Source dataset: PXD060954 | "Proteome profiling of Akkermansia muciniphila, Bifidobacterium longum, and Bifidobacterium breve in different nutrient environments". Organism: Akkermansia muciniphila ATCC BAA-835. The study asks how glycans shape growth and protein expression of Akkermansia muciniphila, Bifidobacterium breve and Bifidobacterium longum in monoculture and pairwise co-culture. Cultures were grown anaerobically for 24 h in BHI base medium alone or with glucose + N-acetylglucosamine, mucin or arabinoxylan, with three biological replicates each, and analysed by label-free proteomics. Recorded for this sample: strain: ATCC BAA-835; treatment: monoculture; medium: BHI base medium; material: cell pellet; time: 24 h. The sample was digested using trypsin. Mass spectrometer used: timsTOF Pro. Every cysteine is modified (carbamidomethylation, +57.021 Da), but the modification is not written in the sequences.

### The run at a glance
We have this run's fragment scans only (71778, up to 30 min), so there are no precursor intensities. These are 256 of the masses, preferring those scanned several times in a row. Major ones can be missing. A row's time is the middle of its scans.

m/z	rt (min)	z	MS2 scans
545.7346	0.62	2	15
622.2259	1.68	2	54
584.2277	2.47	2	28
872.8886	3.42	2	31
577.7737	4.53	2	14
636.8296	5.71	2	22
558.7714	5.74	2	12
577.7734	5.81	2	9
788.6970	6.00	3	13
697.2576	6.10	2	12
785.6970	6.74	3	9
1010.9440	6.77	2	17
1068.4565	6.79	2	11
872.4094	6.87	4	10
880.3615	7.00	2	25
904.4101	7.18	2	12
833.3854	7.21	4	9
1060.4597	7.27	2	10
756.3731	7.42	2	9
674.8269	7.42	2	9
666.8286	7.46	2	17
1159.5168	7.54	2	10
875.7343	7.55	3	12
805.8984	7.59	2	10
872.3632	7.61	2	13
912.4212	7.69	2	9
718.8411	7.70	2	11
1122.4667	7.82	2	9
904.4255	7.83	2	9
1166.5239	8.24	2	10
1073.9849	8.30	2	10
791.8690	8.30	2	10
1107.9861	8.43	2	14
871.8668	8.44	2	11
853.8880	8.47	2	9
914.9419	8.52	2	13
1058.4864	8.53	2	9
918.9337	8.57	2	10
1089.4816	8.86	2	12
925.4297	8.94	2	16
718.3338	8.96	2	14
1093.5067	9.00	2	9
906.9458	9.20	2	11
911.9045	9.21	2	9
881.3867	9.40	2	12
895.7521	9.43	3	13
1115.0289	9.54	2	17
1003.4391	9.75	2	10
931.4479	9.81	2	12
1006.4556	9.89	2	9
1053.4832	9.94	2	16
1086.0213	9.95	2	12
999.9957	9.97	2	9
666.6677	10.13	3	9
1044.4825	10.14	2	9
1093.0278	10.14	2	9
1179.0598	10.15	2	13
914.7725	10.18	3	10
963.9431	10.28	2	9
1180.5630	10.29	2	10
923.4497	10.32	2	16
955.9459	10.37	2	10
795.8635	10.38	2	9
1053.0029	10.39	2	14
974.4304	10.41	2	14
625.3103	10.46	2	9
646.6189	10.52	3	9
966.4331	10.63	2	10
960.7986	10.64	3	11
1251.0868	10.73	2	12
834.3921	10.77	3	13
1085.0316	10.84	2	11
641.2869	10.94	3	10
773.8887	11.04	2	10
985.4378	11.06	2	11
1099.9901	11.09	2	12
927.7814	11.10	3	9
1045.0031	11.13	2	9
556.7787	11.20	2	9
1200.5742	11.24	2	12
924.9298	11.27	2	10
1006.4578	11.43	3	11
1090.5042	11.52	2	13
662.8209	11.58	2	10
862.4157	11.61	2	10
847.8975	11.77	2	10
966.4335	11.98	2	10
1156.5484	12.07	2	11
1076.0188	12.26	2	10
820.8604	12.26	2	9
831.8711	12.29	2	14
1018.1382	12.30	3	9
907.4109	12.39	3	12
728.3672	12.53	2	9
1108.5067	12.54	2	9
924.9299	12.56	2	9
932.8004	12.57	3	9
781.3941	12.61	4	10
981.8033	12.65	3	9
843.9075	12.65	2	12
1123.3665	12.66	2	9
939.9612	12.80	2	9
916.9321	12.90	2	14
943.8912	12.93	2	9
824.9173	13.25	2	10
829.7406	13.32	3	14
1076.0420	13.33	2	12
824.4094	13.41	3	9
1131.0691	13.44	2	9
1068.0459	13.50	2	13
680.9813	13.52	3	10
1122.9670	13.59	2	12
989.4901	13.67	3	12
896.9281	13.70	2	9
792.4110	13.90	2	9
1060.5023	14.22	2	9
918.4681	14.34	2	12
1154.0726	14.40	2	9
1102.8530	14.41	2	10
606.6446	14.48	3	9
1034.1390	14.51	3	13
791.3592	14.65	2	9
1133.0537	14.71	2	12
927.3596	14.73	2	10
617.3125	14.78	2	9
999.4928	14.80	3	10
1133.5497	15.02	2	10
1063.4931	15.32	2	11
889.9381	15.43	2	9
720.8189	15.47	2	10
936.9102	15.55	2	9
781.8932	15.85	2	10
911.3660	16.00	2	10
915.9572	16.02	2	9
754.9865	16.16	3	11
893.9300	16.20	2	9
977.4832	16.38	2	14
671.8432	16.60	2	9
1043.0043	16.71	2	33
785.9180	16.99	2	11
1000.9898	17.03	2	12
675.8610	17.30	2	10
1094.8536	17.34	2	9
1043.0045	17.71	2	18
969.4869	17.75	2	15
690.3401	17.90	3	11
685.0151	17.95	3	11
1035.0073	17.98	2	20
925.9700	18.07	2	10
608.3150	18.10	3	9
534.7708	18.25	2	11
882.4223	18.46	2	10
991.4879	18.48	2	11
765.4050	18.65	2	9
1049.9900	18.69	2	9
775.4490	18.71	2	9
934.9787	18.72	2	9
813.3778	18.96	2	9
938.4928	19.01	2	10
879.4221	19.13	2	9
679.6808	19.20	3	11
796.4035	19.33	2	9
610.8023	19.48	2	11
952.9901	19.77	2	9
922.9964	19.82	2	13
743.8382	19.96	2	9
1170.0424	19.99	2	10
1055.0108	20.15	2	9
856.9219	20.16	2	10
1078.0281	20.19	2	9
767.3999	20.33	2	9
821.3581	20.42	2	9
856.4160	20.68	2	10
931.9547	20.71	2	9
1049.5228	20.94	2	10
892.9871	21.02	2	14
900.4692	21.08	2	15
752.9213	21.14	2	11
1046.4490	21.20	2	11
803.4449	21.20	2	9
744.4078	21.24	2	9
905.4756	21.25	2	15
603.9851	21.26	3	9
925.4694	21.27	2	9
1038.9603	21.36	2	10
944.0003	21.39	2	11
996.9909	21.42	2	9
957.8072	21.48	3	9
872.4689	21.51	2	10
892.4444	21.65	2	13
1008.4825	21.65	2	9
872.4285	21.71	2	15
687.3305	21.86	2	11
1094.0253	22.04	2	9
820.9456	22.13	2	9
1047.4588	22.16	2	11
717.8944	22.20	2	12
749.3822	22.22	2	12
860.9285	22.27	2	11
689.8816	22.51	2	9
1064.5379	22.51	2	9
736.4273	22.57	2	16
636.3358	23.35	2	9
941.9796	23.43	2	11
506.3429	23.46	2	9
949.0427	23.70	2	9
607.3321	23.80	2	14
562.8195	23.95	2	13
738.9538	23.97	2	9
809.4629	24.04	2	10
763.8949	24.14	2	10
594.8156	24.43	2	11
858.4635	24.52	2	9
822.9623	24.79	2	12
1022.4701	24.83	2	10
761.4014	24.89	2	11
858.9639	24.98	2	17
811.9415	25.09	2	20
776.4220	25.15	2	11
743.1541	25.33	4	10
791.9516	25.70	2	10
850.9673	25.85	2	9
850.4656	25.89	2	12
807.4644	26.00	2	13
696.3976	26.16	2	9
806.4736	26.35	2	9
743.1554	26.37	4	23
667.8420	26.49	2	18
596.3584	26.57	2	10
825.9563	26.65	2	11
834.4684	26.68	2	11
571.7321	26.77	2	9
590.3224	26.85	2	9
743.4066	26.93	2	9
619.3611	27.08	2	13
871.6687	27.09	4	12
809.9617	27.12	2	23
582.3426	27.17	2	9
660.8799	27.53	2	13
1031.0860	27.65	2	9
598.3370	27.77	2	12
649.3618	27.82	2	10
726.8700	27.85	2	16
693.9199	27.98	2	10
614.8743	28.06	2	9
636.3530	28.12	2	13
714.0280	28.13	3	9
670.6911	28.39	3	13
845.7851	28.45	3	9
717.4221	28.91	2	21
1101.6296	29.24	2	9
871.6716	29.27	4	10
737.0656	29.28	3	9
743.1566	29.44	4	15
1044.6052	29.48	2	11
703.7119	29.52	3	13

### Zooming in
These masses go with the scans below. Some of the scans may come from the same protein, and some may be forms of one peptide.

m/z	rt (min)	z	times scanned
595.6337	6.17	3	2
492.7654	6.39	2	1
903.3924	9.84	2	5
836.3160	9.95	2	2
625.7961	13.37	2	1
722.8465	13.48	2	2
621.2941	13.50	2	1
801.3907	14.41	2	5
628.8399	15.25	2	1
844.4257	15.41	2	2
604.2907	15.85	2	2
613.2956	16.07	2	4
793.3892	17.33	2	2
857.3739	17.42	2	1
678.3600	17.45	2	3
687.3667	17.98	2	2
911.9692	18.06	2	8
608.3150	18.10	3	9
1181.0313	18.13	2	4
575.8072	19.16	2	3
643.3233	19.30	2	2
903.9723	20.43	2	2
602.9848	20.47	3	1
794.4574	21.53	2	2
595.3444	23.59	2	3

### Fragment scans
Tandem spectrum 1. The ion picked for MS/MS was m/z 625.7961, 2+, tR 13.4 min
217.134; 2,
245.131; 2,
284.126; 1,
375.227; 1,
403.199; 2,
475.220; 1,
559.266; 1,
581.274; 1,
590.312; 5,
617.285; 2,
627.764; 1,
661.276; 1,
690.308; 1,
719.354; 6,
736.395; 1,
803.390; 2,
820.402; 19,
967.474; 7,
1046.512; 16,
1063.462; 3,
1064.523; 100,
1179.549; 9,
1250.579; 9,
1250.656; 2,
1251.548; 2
Best match: ADPFTESQIDK - high, 99%
From: Aldo/keto reductase (Amuc_1802, B2UN09)
Annotation: 284.13 (b3), 375.23 (y3), 475.22 (internal PFTE), 581.27 (y10-H2O^2+), 590.31 (y5), 617.29 (precursor-NH3^2+), 661.28 (b6), 690.31 (internal PFTESQ), 719.35 (y6), 820.40 (y7), 967.47 (y8), 1046.51 (y9-H2O), 1064.52 (y9), 1179.55 (y10), 1250.58 (precursor)

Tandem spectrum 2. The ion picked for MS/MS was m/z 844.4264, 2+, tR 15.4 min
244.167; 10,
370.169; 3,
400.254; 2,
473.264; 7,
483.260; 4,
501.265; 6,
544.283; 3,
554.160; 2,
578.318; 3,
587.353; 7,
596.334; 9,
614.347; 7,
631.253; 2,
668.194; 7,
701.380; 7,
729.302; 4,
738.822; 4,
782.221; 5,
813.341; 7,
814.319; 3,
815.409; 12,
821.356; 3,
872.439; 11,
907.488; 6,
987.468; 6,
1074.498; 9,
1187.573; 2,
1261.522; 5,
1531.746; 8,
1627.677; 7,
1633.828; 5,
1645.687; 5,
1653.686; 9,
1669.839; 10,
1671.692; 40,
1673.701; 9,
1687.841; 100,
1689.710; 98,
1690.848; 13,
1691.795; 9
Best match: GVGSSLLSDGPGSSSGVPK - fairly high, 90%
From: Aldo/keto reductase (Amuc_1802, B2UN09)
Annotation: 244.17 (y2), 370.17 (b5-H2O), 400.25 (y4), 483.26 (b6-H2O), 501.27 (b6), 596.33 (b7-H2O), 614.35 (b7), 701.38 (b8), 815.41 (y9), 872.44 (y10), 987.47 (y11), 1074.50 (y12), 1187.57 (y13), 1531.75 (y17), 1687.84 (precursor)

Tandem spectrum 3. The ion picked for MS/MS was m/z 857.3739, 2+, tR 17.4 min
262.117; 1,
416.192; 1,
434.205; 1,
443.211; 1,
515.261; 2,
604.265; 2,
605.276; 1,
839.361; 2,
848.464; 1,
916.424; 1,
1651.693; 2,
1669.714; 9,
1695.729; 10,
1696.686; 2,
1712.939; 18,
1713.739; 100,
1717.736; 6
Best match: unknown

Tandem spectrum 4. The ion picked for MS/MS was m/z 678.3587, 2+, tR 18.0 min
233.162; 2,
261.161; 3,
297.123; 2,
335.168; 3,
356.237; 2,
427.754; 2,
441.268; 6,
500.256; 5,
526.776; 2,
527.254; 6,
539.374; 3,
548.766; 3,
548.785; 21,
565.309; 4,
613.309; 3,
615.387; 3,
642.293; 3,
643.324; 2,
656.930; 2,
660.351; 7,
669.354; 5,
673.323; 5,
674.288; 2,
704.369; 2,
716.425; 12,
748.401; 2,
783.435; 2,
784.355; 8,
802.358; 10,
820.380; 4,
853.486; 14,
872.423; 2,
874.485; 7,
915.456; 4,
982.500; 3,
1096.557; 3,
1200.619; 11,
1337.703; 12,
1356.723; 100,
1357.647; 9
Best match: VLDLLEQST[Dehydrated]EAR - very low, 20%; else VLDLLEQS[Dehydrated]TEAR - very low, 10%; else VLDLLEQSTE[Dehydrated]AR - very low, 5%
These differ only in where the modification sits.
From: 2-amino-3-ketobutyrate coenzyme A ligase (kbl, B2ULD3), if the peptide is right
Annotation (top candidate): 441.27 (b4), 527.25 (y5-H2O), 669.35 (precursor-H2O^2+), 673.32 (y6), 784.36 (y7-H2O), 802.36 (y7), 915.46 (y8)

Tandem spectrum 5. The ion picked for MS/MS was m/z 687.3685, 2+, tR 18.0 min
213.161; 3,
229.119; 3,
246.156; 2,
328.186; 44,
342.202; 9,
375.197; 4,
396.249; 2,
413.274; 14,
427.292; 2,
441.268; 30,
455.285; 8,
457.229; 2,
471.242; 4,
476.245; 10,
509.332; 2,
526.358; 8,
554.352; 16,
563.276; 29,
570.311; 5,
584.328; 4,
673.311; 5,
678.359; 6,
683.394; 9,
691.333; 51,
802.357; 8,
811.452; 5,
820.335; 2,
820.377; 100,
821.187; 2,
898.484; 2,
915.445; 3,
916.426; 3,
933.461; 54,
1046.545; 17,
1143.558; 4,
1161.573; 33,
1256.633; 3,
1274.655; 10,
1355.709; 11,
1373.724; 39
Best match: VLDLLEQSTEAR - high, 99%
From: 2-amino-3-ketobutyrate coenzyme A ligase (kbl, B2ULD3)
Annotation: 213.16 (b2), 229.12 (internal LD), 246.16 (y2), 328.19 (b3), 342.20 (internal LDL), 375.20 (y3), 413.27 (a4), 441.27 (b4), 455.29 (internal LDLL), 471.24 (internal DLLE), 476.25 (y4), 526.36 (a5), 554.35 (b5), 563.28 (y5), 678.36 (precursor-H2O^2+), 683.39 (b6), 691.33 (y6), 811.45 (b7), 820.38 (y7), 898.48 (b8), 915.45 (y8-H2O), 916.43 (y8-NH3), 933.46 (y8), 1046.55 (y9), 1143.56 (y10-H2O), 1161.57 (y10), 1256.63 (y11-H2O), 1274.66 (y11), 1373.72 (precursor)

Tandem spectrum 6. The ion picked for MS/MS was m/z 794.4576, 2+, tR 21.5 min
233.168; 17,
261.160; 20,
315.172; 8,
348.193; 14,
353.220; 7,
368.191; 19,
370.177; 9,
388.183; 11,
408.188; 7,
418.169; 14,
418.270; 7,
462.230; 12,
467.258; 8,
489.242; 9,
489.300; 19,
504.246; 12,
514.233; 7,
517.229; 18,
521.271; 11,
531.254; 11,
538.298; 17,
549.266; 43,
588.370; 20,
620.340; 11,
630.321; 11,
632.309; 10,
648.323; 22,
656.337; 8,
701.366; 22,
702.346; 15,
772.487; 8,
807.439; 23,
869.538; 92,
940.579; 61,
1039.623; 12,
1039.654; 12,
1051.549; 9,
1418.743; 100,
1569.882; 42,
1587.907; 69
Best match: LFSNSVAPAIVAASIK - high, 99%
From: 2-amino-3-ketobutyrate coenzyme A ligase (kbl, B2ULD3)
Annotation: 233.17 (a2), 261.16 (b2), 348.19 (b3), 353.22 (internal APAI), 388.18 (internal SNSV), 418.27 (y4), 462.23 (b4), 489.30 (y5), 521.27 (a5), 531.25 (b5-H2O), 549.27 (b5), 588.37 (y6), 620.34 (a6), 630.32 (b6-H2O), 648.32 (b6), 701.37 (b7-H2O), 702.35 (b7-NH3), 772.49 (y8), 869.54 (y9), 940.58 (y10), 1039.65 (y11), 1587.91 (precursor)

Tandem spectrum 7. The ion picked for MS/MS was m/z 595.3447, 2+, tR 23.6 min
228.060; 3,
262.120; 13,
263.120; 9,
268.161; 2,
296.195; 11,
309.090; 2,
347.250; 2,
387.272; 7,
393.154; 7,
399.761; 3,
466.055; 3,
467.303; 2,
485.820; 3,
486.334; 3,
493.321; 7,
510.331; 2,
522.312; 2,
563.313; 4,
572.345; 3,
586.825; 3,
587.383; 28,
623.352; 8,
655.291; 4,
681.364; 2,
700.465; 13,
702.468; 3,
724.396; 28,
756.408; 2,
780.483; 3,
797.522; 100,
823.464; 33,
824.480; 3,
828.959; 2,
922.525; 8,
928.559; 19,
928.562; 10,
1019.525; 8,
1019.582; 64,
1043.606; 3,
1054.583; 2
Best match: FNMPLTVLVR - fairly high, 90%
From: Aldo/keto reductase (Amuc_1802, B2UN09)
Annotation: 262.12 (b2), 387.27 (y3), 393.15 (b3), 486.33 (y4), 586.83 (precursor-NH3^2+), 587.38 (y5), 700.47 (y6), 780.48 (y7-NH3), 797.52 (y7), 928.56 (y8)

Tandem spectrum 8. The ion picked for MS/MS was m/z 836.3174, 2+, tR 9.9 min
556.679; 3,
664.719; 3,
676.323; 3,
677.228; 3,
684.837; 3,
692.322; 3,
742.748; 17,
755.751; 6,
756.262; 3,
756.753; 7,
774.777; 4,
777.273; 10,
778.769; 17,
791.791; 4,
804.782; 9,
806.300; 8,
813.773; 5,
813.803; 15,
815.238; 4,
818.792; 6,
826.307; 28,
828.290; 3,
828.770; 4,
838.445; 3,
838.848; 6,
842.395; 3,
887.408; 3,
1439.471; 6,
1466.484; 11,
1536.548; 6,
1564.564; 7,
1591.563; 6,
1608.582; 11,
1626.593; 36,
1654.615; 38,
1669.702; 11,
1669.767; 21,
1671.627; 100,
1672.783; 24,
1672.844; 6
Best match: unassigned

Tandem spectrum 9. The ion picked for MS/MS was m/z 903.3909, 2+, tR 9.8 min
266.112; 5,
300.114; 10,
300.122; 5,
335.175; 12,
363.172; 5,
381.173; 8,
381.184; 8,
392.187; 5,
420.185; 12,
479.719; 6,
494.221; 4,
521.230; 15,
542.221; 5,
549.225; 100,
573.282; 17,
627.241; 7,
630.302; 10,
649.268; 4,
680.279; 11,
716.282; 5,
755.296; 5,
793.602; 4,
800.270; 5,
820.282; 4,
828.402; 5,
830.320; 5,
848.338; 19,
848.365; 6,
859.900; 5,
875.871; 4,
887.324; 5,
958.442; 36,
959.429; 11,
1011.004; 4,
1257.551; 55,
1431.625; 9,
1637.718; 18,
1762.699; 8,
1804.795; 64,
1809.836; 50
Best match: unknown

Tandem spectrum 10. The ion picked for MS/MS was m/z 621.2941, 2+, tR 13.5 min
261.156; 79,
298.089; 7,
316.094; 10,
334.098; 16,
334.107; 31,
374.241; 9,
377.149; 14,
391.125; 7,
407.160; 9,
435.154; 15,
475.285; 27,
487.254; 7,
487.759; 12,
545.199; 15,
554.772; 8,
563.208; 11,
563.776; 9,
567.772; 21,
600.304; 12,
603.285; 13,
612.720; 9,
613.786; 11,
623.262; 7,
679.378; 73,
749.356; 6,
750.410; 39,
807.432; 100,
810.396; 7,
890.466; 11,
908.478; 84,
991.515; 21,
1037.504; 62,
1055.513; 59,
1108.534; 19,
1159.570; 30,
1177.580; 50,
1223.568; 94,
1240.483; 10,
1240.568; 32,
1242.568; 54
Best match: DAM[Oxidation]TGAGFTIGGK - high, 99%
From: 2-amino-3-ketobutyrate coenzyme A ligase (kbl, B2ULD3)
Annotation: 261.16 (y3), 316.09 (b3-H2O), 334.11 (b3), 374.24 (y4), 377.15 (internal AM[Oxidation]TG), 407.16 (a4), 435.15 (b4), 475.29 (y5), 545.20 (b6-H2O), 554.77 (y12-H2O^2+), 563.21 (b6), 563.78 (y12^2+), 679.38 (y7), 750.41 (y8), 807.43 (y9), 890.47 (y10-H2O), 908.48 (y10), 991.52 (y11-CH4SO), 1037.50 (y11-H2O), 1055.51 (y11), 1108.53 (y12-H2O)

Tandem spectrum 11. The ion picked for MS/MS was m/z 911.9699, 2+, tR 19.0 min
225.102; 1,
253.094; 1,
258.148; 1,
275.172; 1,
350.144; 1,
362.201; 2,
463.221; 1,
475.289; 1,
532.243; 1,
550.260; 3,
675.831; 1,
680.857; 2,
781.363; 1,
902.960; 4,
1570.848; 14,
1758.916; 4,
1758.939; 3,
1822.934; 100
Best match: DHPISPVM[Oxidation]LGDAVLSQK - fairly high, 90%
From: 2-amino-3-ketobutyrate coenzyme A ligase (kbl, B2ULD3)
Annotation: 225.10 (a2), 253.09 (b2), 258.15 (y2-NH3), 275.17 (y2), 350.14 (b3), 362.20 (y3), 463.22 (b4), 475.29 (y4), 532.24 (b5-H2O), 550.26 (b5), 680.86 (y13^2+), 902.96 (precursor-H2O^2+), 1570.85 (y15), 1822.93 (precursor)

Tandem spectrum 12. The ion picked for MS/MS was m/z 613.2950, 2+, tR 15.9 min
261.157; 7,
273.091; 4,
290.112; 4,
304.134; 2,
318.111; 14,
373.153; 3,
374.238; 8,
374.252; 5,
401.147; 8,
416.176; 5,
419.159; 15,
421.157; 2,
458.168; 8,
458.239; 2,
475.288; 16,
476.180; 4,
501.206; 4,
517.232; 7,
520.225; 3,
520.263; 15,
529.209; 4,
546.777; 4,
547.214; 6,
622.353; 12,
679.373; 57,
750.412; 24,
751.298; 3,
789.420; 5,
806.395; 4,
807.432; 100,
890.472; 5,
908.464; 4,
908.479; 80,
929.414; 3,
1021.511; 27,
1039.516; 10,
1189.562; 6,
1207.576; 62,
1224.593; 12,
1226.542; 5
Compared with scan 10, this peptide measures about 16.00 Da lighter. Recurring here: scan 10's y3, y4, y5, y7, y8, y9 and y10. Shifted by that mass: that scan's b3 to 318.11, b4 to 419.16, b6 to 547.21, y11 to 1039.52.
Best match: DAMTGAGFTIGGK - high, 99%
From: 2-amino-3-ketobutyrate coenzyme A ligase (kbl, B2ULD3)
Annotation: 261.16 (y3), 290.11 (a3), 304.13 (internal AMT), 318.11 (b3), 374.24 (y4), 401.15 (b4-H2O), 419.16 (b4), 458.17 (b5-H2O), 475.29 (y5), 476.18 (b5), 520.26 (y11^2+), 529.21 (b6-H2O), 546.78 (y12-H2O^2+), 547.21 (b6), 622.35 (y6), 679.37 (y7), 750.41 (y8), 751.30 (b8), 789.42 (y9-H2O), 807.43 (y9), 890.47 (y10-H2O), 908.48 (y10), 1021.51 (y11-H2O), 1039.52 (y11)

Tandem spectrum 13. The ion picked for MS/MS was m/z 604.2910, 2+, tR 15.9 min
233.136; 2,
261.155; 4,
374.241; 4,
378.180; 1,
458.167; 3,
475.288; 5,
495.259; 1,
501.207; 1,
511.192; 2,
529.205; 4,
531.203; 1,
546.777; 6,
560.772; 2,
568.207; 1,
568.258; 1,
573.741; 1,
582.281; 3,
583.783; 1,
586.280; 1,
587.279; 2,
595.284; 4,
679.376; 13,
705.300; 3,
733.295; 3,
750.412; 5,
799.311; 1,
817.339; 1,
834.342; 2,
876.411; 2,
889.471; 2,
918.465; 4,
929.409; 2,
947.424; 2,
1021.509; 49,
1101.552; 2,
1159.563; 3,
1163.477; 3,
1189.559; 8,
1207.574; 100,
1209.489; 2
Against scan 12, the neutral mass is about 18.01 Da lighter. The peaks in common include scan 12's y3, y4, y5, y7 and y8. Shifted by that mass: that scan's b5 to 458.17, b6 to 529.21, b8 to 733.30, y11 to 1021.51.
Best match: DAMT[Dehydrated]GAGFTIGGK - fairly high, 85%
From: 2-amino-3-ketobutyrate coenzyme A ligase (kbl, B2ULD3)
Annotation: 261.16 (y3), 374.24 (y4), 458.17 (b5), 475.29 (y5), 501.21 (a6), 511.19 (b6-H2O), 529.21 (b6), 546.78 (y12^2+), 595.28 (precursor-H2O^2+), 679.38 (y7), 705.30 (a8), 733.30 (b8), 750.41 (y8), 834.34 (b9), 929.41 (b10-H2O), 947.42 (b10), 1021.51 (y11), 1207.57 (precursor)

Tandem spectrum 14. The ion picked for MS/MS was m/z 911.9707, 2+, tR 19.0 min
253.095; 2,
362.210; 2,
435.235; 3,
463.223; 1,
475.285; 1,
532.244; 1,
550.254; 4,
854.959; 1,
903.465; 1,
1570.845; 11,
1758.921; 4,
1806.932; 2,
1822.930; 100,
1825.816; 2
The same precursor as scan 11 and at about the same time. Recurring here: scan 11's b2, b4, b5, y3, y4 and y15.
Best match: DHPISPVM[Oxidation]LGDAVLSQK - fairly high, 90%
From: 2-amino-3-ketobutyrate coenzyme A ligase (kbl, B2ULD3)
Annotation: 253.10 (b2), 362.21 (y3), 435.24 (a4), 463.22 (b4), 475.29 (y4), 532.24 (b5-H2O), 550.25 (b5), 903.47 (precursor-NH3^2+), 1570.85 (y15), 1822.93 (precursor)

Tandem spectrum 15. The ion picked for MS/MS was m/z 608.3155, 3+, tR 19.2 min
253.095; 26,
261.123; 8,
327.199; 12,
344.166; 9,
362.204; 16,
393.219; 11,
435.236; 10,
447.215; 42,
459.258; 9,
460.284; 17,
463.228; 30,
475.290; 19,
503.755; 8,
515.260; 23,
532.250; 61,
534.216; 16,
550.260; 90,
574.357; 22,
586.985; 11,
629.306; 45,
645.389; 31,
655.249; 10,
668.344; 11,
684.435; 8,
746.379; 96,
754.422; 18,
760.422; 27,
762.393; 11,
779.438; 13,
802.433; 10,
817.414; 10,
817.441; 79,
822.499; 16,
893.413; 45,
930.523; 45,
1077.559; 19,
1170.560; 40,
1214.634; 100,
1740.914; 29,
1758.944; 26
Same neutral mass as scan 11, in a different charge state and at about the same time. Shared peaks include scan 11's b2, b4, b5, y3 and y4.
Best match: DHPISPVM[Oxidation]LGDAVLSQK - high, 99%
From: 2-amino-3-ketobutyrate coenzyme A ligase (kbl, B2ULD3)
Annotation: 253.10 (b2), 344.17 (internal PVM[Oxidation]), 362.20 (y3), 435.24 (a4), 447.22 (b8^2+), 463.23 (b4), 475.29 (y4), 503.76 (b9^2+), 532.25 (b5-H2O), 550.26 (b5), 574.36 (y5), 586.99 (precursor-CH4SO^3+), 629.31 (b6-H2O), 645.39 (y6), 746.38 (b7), 760.42 (y7), 817.44 (y8), 893.41 (b8), 930.52 (y9), 1077.56 (y10)

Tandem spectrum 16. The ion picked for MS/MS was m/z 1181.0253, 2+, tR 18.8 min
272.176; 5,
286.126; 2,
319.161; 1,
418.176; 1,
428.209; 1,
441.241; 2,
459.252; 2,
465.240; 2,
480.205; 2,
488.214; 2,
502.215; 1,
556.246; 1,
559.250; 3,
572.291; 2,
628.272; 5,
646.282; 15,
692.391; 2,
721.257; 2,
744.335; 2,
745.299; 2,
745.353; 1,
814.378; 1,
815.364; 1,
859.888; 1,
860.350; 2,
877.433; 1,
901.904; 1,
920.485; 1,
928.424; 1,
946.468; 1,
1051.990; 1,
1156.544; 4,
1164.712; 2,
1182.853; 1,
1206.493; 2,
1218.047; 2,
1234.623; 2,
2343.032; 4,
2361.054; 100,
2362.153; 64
Best match: not identified
Several fragments fit a peptide of similar m/z: MQIDASPANYDPNSIGNNWPR, charge 2, m/z 1180.54; its peaks: 488.21 (b4), 572.29 (y4), 646.28 (b6), 814.38 (b8), 928.42 (b9)

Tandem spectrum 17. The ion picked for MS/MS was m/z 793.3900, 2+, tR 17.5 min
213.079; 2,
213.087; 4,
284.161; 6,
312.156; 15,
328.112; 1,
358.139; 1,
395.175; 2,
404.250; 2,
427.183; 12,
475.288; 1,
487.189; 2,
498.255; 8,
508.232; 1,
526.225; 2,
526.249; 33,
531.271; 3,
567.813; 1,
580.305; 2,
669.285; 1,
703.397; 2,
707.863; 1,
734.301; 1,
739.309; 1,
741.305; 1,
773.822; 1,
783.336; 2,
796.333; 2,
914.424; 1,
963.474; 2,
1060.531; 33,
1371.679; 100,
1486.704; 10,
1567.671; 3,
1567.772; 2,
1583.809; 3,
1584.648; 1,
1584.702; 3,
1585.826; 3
Best match: VDPDVPMEEVAGTVK - high, 99%
From: Aldo/keto reductase (Amuc_1802, B2UN09)
Annotation: 213.09 (internal DP), 284.16 (a3), 312.16 (b3), 328.11 (internal DPD), 404.25 (y4), 427.18 (b4), 475.29 (y5), 498.26 (a5), 526.25 (b5), 580.31 (y11^2+), 669.29 (internal PDVPME), 703.40 (y7), 963.47 (y9), 1060.53 (y10), 1371.68 (y13), 1486.70 (y14)

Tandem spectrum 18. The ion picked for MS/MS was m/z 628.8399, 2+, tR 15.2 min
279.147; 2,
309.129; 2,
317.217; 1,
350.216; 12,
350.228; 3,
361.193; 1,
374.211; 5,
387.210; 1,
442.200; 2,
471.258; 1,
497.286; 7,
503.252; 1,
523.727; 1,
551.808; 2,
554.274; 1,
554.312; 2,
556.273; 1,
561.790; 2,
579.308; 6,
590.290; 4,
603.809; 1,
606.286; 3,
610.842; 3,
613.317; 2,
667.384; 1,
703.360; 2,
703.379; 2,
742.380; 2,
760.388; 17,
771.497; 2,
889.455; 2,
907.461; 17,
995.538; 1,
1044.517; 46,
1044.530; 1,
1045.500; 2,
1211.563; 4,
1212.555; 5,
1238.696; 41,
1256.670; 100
Best match: VLHFGLSEAGAR - high, 99%
From: Aldo/keto reductase (Amuc_1802, B2UN09)
Annotation: 350.22 (b3), 374.21 (y4), 497.29 (b4), 503.25 (y5), 554.31 (b5), 579.31 (y11^2+), 590.29 (y6), 667.38 (b6), 703.38 (y7), 742.38 (y8-H2O), 760.39 (y8), 889.46 (y9-H2O), 907.46 (y9), 1044.52 (y10), 1256.67 (precursor)

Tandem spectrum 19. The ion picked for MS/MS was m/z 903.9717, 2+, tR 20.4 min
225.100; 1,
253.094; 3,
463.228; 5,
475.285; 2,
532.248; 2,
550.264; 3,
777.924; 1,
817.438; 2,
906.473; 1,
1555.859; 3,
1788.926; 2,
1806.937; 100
Compared with scan 15, this peptide measures about 16.00 Da lighter. Shared peaks include scan 15's b2, b4, b5, y4 and y8.
Best match: DHPISPVMLGDAVLSQK - fairly high, 90%
From: 2-amino-3-ketobutyrate coenzyme A ligase (kbl, B2ULD3)
Annotation: 225.10 (a2), 253.09 (b2), 463.23 (b4), 475.29 (y4), 532.25 (b5-H2O), 550.26 (b5), 777.92 (y15^2+), 817.44 (y8), 1806.94 (precursor)

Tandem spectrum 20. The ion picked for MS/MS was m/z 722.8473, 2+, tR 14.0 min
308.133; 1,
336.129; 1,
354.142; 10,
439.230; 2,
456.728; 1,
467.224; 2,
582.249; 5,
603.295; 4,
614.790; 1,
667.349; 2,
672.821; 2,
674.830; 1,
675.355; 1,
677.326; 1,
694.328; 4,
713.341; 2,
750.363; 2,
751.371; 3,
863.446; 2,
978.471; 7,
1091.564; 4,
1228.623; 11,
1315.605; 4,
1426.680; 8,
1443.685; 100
Best match: TDHIDLFYQHR - high, 99%
From: Aldo/keto reductase (Amuc_1802, B2UN09)
Annotation: 336.13 (b3-H2O), 354.14 (b3), 439.23 (a4), 467.22 (b4), 582.25 (b5), 603.30 (y4), 677.33 (b6-H2O), 750.36 (y5), 863.45 (y6), 978.47 (y7), 1091.56 (y8), 1228.62 (y9)

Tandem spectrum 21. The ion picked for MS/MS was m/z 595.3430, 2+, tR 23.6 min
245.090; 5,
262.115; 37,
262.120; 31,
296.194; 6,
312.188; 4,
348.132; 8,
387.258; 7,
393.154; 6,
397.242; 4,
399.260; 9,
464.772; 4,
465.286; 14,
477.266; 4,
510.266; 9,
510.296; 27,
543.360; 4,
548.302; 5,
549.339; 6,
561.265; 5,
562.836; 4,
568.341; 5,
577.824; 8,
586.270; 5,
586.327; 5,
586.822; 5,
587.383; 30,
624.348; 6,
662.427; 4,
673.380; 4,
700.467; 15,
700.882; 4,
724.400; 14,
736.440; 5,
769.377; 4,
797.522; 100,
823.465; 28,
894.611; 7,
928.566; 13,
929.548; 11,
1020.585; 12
Same precursor as scan 7 and at about the same time. Recurring here: scan 7's b2, b3, y5, y6, y7 and y8.
Best match: FNMPLTVLVR - fairly high, 90%
From: Aldo/keto reductase (Amuc_1802, B2UN09)
Annotation: 245.09 (b2-NH3), 262.12 (b2), 312.19 (internal PLT), 393.15 (b3), 399.26 (y7^2+), 586.27 (b5-NH3), 586.33 (precursor-H2O^2+), 586.82 (precursor-NH3^2+), 587.38 (y5), 700.47 (y6), 797.52 (y7), 928.57 (y8)

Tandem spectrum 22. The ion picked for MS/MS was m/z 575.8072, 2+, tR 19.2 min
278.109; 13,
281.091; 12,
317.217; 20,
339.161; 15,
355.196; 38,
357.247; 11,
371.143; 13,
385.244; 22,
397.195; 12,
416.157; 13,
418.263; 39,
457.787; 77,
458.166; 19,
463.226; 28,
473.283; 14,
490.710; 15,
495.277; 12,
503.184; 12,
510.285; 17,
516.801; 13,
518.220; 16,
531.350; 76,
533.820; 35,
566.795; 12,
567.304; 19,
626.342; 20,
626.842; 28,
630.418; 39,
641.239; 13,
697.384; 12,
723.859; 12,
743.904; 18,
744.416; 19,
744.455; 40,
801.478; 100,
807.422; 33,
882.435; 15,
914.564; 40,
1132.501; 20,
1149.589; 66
Best match: unassigned

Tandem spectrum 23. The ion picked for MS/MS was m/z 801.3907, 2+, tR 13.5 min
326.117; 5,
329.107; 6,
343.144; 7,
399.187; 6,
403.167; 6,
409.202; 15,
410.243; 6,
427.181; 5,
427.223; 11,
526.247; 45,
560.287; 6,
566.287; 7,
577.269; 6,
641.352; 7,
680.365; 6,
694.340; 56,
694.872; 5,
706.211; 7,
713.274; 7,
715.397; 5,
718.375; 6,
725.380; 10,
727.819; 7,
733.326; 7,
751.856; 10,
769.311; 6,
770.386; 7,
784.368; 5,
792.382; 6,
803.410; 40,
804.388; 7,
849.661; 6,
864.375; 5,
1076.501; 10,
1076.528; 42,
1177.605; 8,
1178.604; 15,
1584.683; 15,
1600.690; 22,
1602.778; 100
Against scan 17, this peptide measures about 16.00 Da heavier. Recurring here: that scan's b4 and b5. Shifted by that mass: that scan's y10 to 1076.53.
Best match: VDPDVPM[Oxidation]EEVAGTVK - fairly high, 90%
From: Aldo/keto reductase (Amuc_1802, B2UN09)
Annotation: 399.19 (a4), 427.18 (b4), 526.25 (b5), 694.34 (y13^2+), 751.86 (y14^2+), 792.38 (precursor-H2O^2+), 1076.53 (y10)

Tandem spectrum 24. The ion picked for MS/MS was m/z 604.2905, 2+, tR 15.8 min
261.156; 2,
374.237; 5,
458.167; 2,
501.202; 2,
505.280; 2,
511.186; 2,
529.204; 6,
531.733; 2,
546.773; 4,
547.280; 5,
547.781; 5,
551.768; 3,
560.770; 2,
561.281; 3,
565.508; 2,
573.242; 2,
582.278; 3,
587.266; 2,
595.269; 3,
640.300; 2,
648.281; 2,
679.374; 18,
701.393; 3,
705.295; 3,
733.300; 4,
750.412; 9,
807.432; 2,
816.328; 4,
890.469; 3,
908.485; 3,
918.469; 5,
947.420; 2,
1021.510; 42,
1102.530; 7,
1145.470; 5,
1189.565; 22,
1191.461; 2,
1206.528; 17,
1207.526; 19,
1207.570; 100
The same precursor as scan 13 and at about the same time. The peaks in common include that scan's b8, b10, y3, y4, y7, y8, y11 and y12^2+.
Best match: DAMT[Dehydrated]GAGFTIGGK - low, 55%; else D[Dehydrated]AMTGAGFTIGGK - very low, 15%
These differ only in where the modification sits.
From: 2-amino-3-ketobutyrate coenzyme A ligase (kbl, B2ULD3), if the peptide is right
Annotation (top candidate): 261.16 (y3), 374.24 (y4), 458.17 (b5), 529.20 (b6), 546.77 (y12^2+), 679.37 (y7), 705.30 (a8), 733.30 (b8), 750.41 (y8), 807.43 (y9), 816.33 (b9-H2O), 890.47 (y10), 947.42 (b10), 1021.51 (y11), 1207.57 (precursor)

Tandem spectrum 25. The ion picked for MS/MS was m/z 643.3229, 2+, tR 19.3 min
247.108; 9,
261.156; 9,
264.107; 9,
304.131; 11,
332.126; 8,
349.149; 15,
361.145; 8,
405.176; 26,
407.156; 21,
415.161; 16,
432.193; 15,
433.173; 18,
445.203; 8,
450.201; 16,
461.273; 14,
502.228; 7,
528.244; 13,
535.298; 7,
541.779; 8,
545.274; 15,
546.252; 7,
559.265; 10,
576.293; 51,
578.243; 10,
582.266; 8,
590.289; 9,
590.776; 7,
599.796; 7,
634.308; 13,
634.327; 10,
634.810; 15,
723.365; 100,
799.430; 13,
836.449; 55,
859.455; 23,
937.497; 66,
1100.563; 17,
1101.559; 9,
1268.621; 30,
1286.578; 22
Best match: none found

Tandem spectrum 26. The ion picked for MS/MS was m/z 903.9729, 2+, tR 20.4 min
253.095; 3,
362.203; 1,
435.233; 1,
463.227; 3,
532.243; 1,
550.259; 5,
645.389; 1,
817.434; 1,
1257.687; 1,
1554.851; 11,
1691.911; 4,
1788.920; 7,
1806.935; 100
The same precursor as scan 19 and at about the same time. Shared peaks include scan 19's b2, b4, b5 and y8.
Best match: DHPISPVMLGDAVLSQK - fairly high, 90%
From: 2-amino-3-ketobutyrate coenzyme A ligase (kbl, B2ULD3)
Annotation: 253.10 (b2), 362.20 (y3), 435.23 (a4), 463.23 (b4), 532.24 (b5-H2O), 550.26 (b5), 645.39 (y6), 817.43 (y8), 1257.69 (y12), 1554.85 (y15), 1691.91 (y16), 1806.94 (precursor)

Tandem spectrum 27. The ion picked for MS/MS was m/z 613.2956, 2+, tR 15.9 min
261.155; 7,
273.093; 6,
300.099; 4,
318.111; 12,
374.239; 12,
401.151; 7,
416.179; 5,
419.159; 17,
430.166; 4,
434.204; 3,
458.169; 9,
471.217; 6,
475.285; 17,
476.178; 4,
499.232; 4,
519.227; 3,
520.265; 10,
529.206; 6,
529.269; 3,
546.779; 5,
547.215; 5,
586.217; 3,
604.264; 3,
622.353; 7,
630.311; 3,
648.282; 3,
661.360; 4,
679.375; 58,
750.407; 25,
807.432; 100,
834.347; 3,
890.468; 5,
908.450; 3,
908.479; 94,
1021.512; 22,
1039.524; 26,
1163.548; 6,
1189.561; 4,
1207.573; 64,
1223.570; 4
The same precursor as scan 12 and at about the same time. Recurring here: scan 12's y5, y6, y7, y8, y9, y10, y11 and y11^2+.
Best match: DAMTGAGFTIGGK - high, 99%
From: 2-amino-3-ketobutyrate coenzyme A ligase (kbl, B2ULD3)
Annotation: 261.16 (y3), 300.10 (b3-H2O), 318.11 (b3), 374.24 (y4), 401.15 (b4-H2O), 419.16 (b4), 458.17 (b5-H2O), 475.29 (y5), 476.18 (b5), 520.27 (y11^2+), 529.21 (b6-H2O), 546.78 (y12-H2O^2+), 547.22 (b6), 622.35 (y6), 661.36 (y7-H2O), 679.38 (y7), 750.41 (y8), 807.43 (y9), 834.35 (b9-H2O), 890.47 (y10-H2O), 908.48 (y10), 1021.51 (y11-H2O), 1039.52 (y11)

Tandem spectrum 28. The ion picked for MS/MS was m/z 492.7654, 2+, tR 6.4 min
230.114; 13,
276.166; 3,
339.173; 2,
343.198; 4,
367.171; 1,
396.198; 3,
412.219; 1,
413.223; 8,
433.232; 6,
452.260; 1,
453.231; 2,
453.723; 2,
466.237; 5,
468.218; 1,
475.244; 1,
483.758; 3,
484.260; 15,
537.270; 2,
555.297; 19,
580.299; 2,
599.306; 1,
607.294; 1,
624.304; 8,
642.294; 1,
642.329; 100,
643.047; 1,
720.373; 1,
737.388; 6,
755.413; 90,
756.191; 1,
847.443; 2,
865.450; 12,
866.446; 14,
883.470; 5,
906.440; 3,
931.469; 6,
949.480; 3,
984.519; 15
Best match: TQISAAHTR - high, 99%
From: 2-amino-3-ketobutyrate coenzyme A ligase (kbl, B2ULD3)
Annotation: 230.11 (b2), 276.17 (y2), 343.20 (b3), 367.17 (internal SAAH), 396.20 (y3-NH3), 412.22 (b4-H2O), 413.22 (y3), 433.23 (y8-H2O^2+), 483.76 (precursor-H2O^2+), 484.26 (y4), 555.30 (y5), 642.33 (y6), 755.41 (y7), 865.45 (y8-H2O), 866.45 (y8-NH3), 883.47 (y8), 984.52 (precursor)

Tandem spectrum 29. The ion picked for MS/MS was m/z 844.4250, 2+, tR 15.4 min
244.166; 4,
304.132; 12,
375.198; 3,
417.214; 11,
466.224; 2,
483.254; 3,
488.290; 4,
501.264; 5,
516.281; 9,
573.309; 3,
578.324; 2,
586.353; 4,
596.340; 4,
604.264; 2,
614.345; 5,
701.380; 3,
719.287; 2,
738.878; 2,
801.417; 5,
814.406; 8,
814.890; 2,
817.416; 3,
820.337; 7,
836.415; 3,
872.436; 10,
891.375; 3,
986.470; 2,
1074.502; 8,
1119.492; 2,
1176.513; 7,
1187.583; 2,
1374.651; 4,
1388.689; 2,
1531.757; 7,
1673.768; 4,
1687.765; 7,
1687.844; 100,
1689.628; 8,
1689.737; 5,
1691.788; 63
Same precursor as scan 2 and at about the same time. Recurring here: scan 2's b6, b7, b8, y2, y10, y12, y13 and y17.
Best match: GVGSSLLSDGPGSSSGVPK - fairly high, 90%
From: Aldo/keto reductase (Amuc_1802, B2UN09)
Annotation: 244.17 (y2), 483.25 (b6-H2O), 501.26 (b6), 586.35 (a7), 596.34 (b7-H2O), 614.35 (b7), 701.38 (b8), 872.44 (y10), 1074.50 (y12), 1187.58 (y13), 1531.76 (y17), 1687.84 (precursor)

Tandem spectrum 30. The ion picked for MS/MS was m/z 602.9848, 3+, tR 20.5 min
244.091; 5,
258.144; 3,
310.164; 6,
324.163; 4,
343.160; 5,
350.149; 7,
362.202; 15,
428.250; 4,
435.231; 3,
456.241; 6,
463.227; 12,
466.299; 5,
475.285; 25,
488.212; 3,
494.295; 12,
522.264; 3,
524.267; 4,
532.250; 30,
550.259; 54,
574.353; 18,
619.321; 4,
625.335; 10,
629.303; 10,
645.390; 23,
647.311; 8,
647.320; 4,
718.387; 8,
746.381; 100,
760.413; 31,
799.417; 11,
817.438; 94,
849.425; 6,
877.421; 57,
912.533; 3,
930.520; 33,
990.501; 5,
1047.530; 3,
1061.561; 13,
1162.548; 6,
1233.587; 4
Same neutral mass as scan 26, at another charge and at about the same time. Recurring here: that scan's b4, b5, y3, y6 and y8.
Best match: DHPISPVMLGDAVLSQK - high, 99%
From: 2-amino-3-ketobutyrate coenzyme A ligase (kbl, B2ULD3)
Annotation: 244.09 (internal GDA), 258.14 (y2-NH3), 324.16 (b6^2+), 343.16 (internal GDAV), 362.20 (y3), 428.25 (internal VLSQ), 435.23 (a4), 463.23 (b4), 475.29 (y4), 494.30 (internal PISPV), 522.26 (a5), 524.27 (b10^2+), 532.25 (b5-H2O), 550.26 (b5), 574.35 (y5), 619.32 (a6), 625.34 (internal PISPVM), 629.30 (b6-H2O), 645.39 (y6), 647.31 (b6), 718.39 (a7), 746.38 (b7), 760.41 (y7), 817.44 (y8), 849.43 (a8), 877.42 (b8), 930.52 (y9), 990.50 (b9), 1047.53 (b10), 1061.56 (y10), 1162.55 (b11), 1233.59 (b12)

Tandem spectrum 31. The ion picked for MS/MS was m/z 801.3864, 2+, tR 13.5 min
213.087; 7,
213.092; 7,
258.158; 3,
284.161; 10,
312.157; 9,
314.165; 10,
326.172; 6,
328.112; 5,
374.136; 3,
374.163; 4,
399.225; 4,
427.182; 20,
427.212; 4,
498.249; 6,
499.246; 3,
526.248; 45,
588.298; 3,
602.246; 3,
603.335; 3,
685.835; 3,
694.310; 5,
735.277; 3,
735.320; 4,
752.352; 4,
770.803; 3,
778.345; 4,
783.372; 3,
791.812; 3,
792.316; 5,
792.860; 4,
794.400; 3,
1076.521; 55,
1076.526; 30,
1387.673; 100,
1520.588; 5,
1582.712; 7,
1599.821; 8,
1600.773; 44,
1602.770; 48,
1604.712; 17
Same precursor as scan 23 and at about the same time. Recurring here: that scan's b4, b5 and y10.
Best match: VDPDVPM[Oxidation]EEVAGTVK - fairly high, 90%
From: Aldo/keto reductase (Amuc_1802, B2UN09)
Annotation: 213.09 (internal DP), 284.16 (a3), 312.16 (b3), 328.11 (internal DPD), 374.14 (internal PM[Oxidation]E), 427.18 (b4), 526.25 (b5), 588.30 (y11^2+), 602.25 (internal PM[Oxidation]EEV), 685.84 (y13-NH3^2+), 1076.53 (y10), 1387.67 (y13)

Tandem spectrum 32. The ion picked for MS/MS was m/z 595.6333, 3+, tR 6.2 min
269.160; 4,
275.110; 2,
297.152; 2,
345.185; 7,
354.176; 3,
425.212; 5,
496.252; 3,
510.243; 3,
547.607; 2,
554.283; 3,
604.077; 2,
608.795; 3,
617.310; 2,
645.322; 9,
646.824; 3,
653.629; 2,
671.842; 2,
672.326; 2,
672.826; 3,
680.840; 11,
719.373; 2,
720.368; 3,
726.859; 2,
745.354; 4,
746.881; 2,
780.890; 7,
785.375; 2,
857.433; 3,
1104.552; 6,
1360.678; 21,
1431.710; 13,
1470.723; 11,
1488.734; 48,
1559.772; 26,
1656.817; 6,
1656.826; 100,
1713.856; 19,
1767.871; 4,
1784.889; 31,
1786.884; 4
Best match: no confident match

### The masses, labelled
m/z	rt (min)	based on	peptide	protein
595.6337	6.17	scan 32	unlabelled	-
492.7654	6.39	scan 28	TQISAAHTR	kbl
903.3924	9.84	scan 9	unlabelled	-
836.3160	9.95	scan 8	unlabelled	-
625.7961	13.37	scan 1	ADPFTESQIDK	Aldo/keto reductase (B2UN09)
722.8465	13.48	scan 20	TDHIDLFYQHR	Aldo/keto reductase (B2UN09)
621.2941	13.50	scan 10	DAM[Oxidation]TGAGFTIGGK	kbl
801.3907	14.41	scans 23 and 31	VDPDVPM[Oxidation]EEVAGTVK	Aldo/keto reductase (B2UN09)
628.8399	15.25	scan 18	VLHFGLSEAGAR	Aldo/keto reductase (B2UN09)
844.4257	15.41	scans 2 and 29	GVGSSLLSDGPGSSSGVPK	Aldo/keto reductase (B2UN09)
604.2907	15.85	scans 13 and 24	DAMT[Dehydrated]GAGFTIGGK	kbl
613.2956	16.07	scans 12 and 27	DAMTGAGFTIGGK	kbl
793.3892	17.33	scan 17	VDPDVPMEEVAGTVK	Aldo/keto reductase (B2UN09)
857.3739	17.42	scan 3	unlabelled	-
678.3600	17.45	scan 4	VLDLLEQST[Dehydrated]EAR (only a guess)	kbl, if the peptide is right
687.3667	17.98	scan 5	VLDLLEQSTEAR	kbl
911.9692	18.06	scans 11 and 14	DHPISPVM[Oxidation]LGDAVLSQK	kbl
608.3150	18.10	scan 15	DHPISPVM[Oxidation]LGDAVLSQK	kbl
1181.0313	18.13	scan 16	unlabelled	-
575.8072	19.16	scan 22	unlabelled	-
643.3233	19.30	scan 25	unlabelled	-
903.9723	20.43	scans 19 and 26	DHPISPVMLGDAVLSQK	kbl
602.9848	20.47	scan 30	DHPISPVMLGDAVLSQK	kbl
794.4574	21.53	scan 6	LFSNSVAPAIVAASIK	kbl
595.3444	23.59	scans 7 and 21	FNMPLTVLVR	Aldo/keto reductase (B2UN09)

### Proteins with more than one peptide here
- Scans 1, 2, 7, 17, 18, 20, 21, 23, 29 and 31: 6 peptides of Aldo/keto reductase (Amuc_1802, B2UN09). These scans cover residues 24-42, 159-184, 192-203, 283-292 and 362-372 of its 372 residues.
- Scans 5, 6, 10, 11, 12, 13, 14, 15, 19, 26, 27, 28 and 30: 5 peptides of 2-amino-3-ketobutyrate coenzyme A ligase (kbl, B2ULD3). These scans cover residues 273-300, 312-341 and 370-378 of its 399 residues. Scans 4 and 24 may belong here too.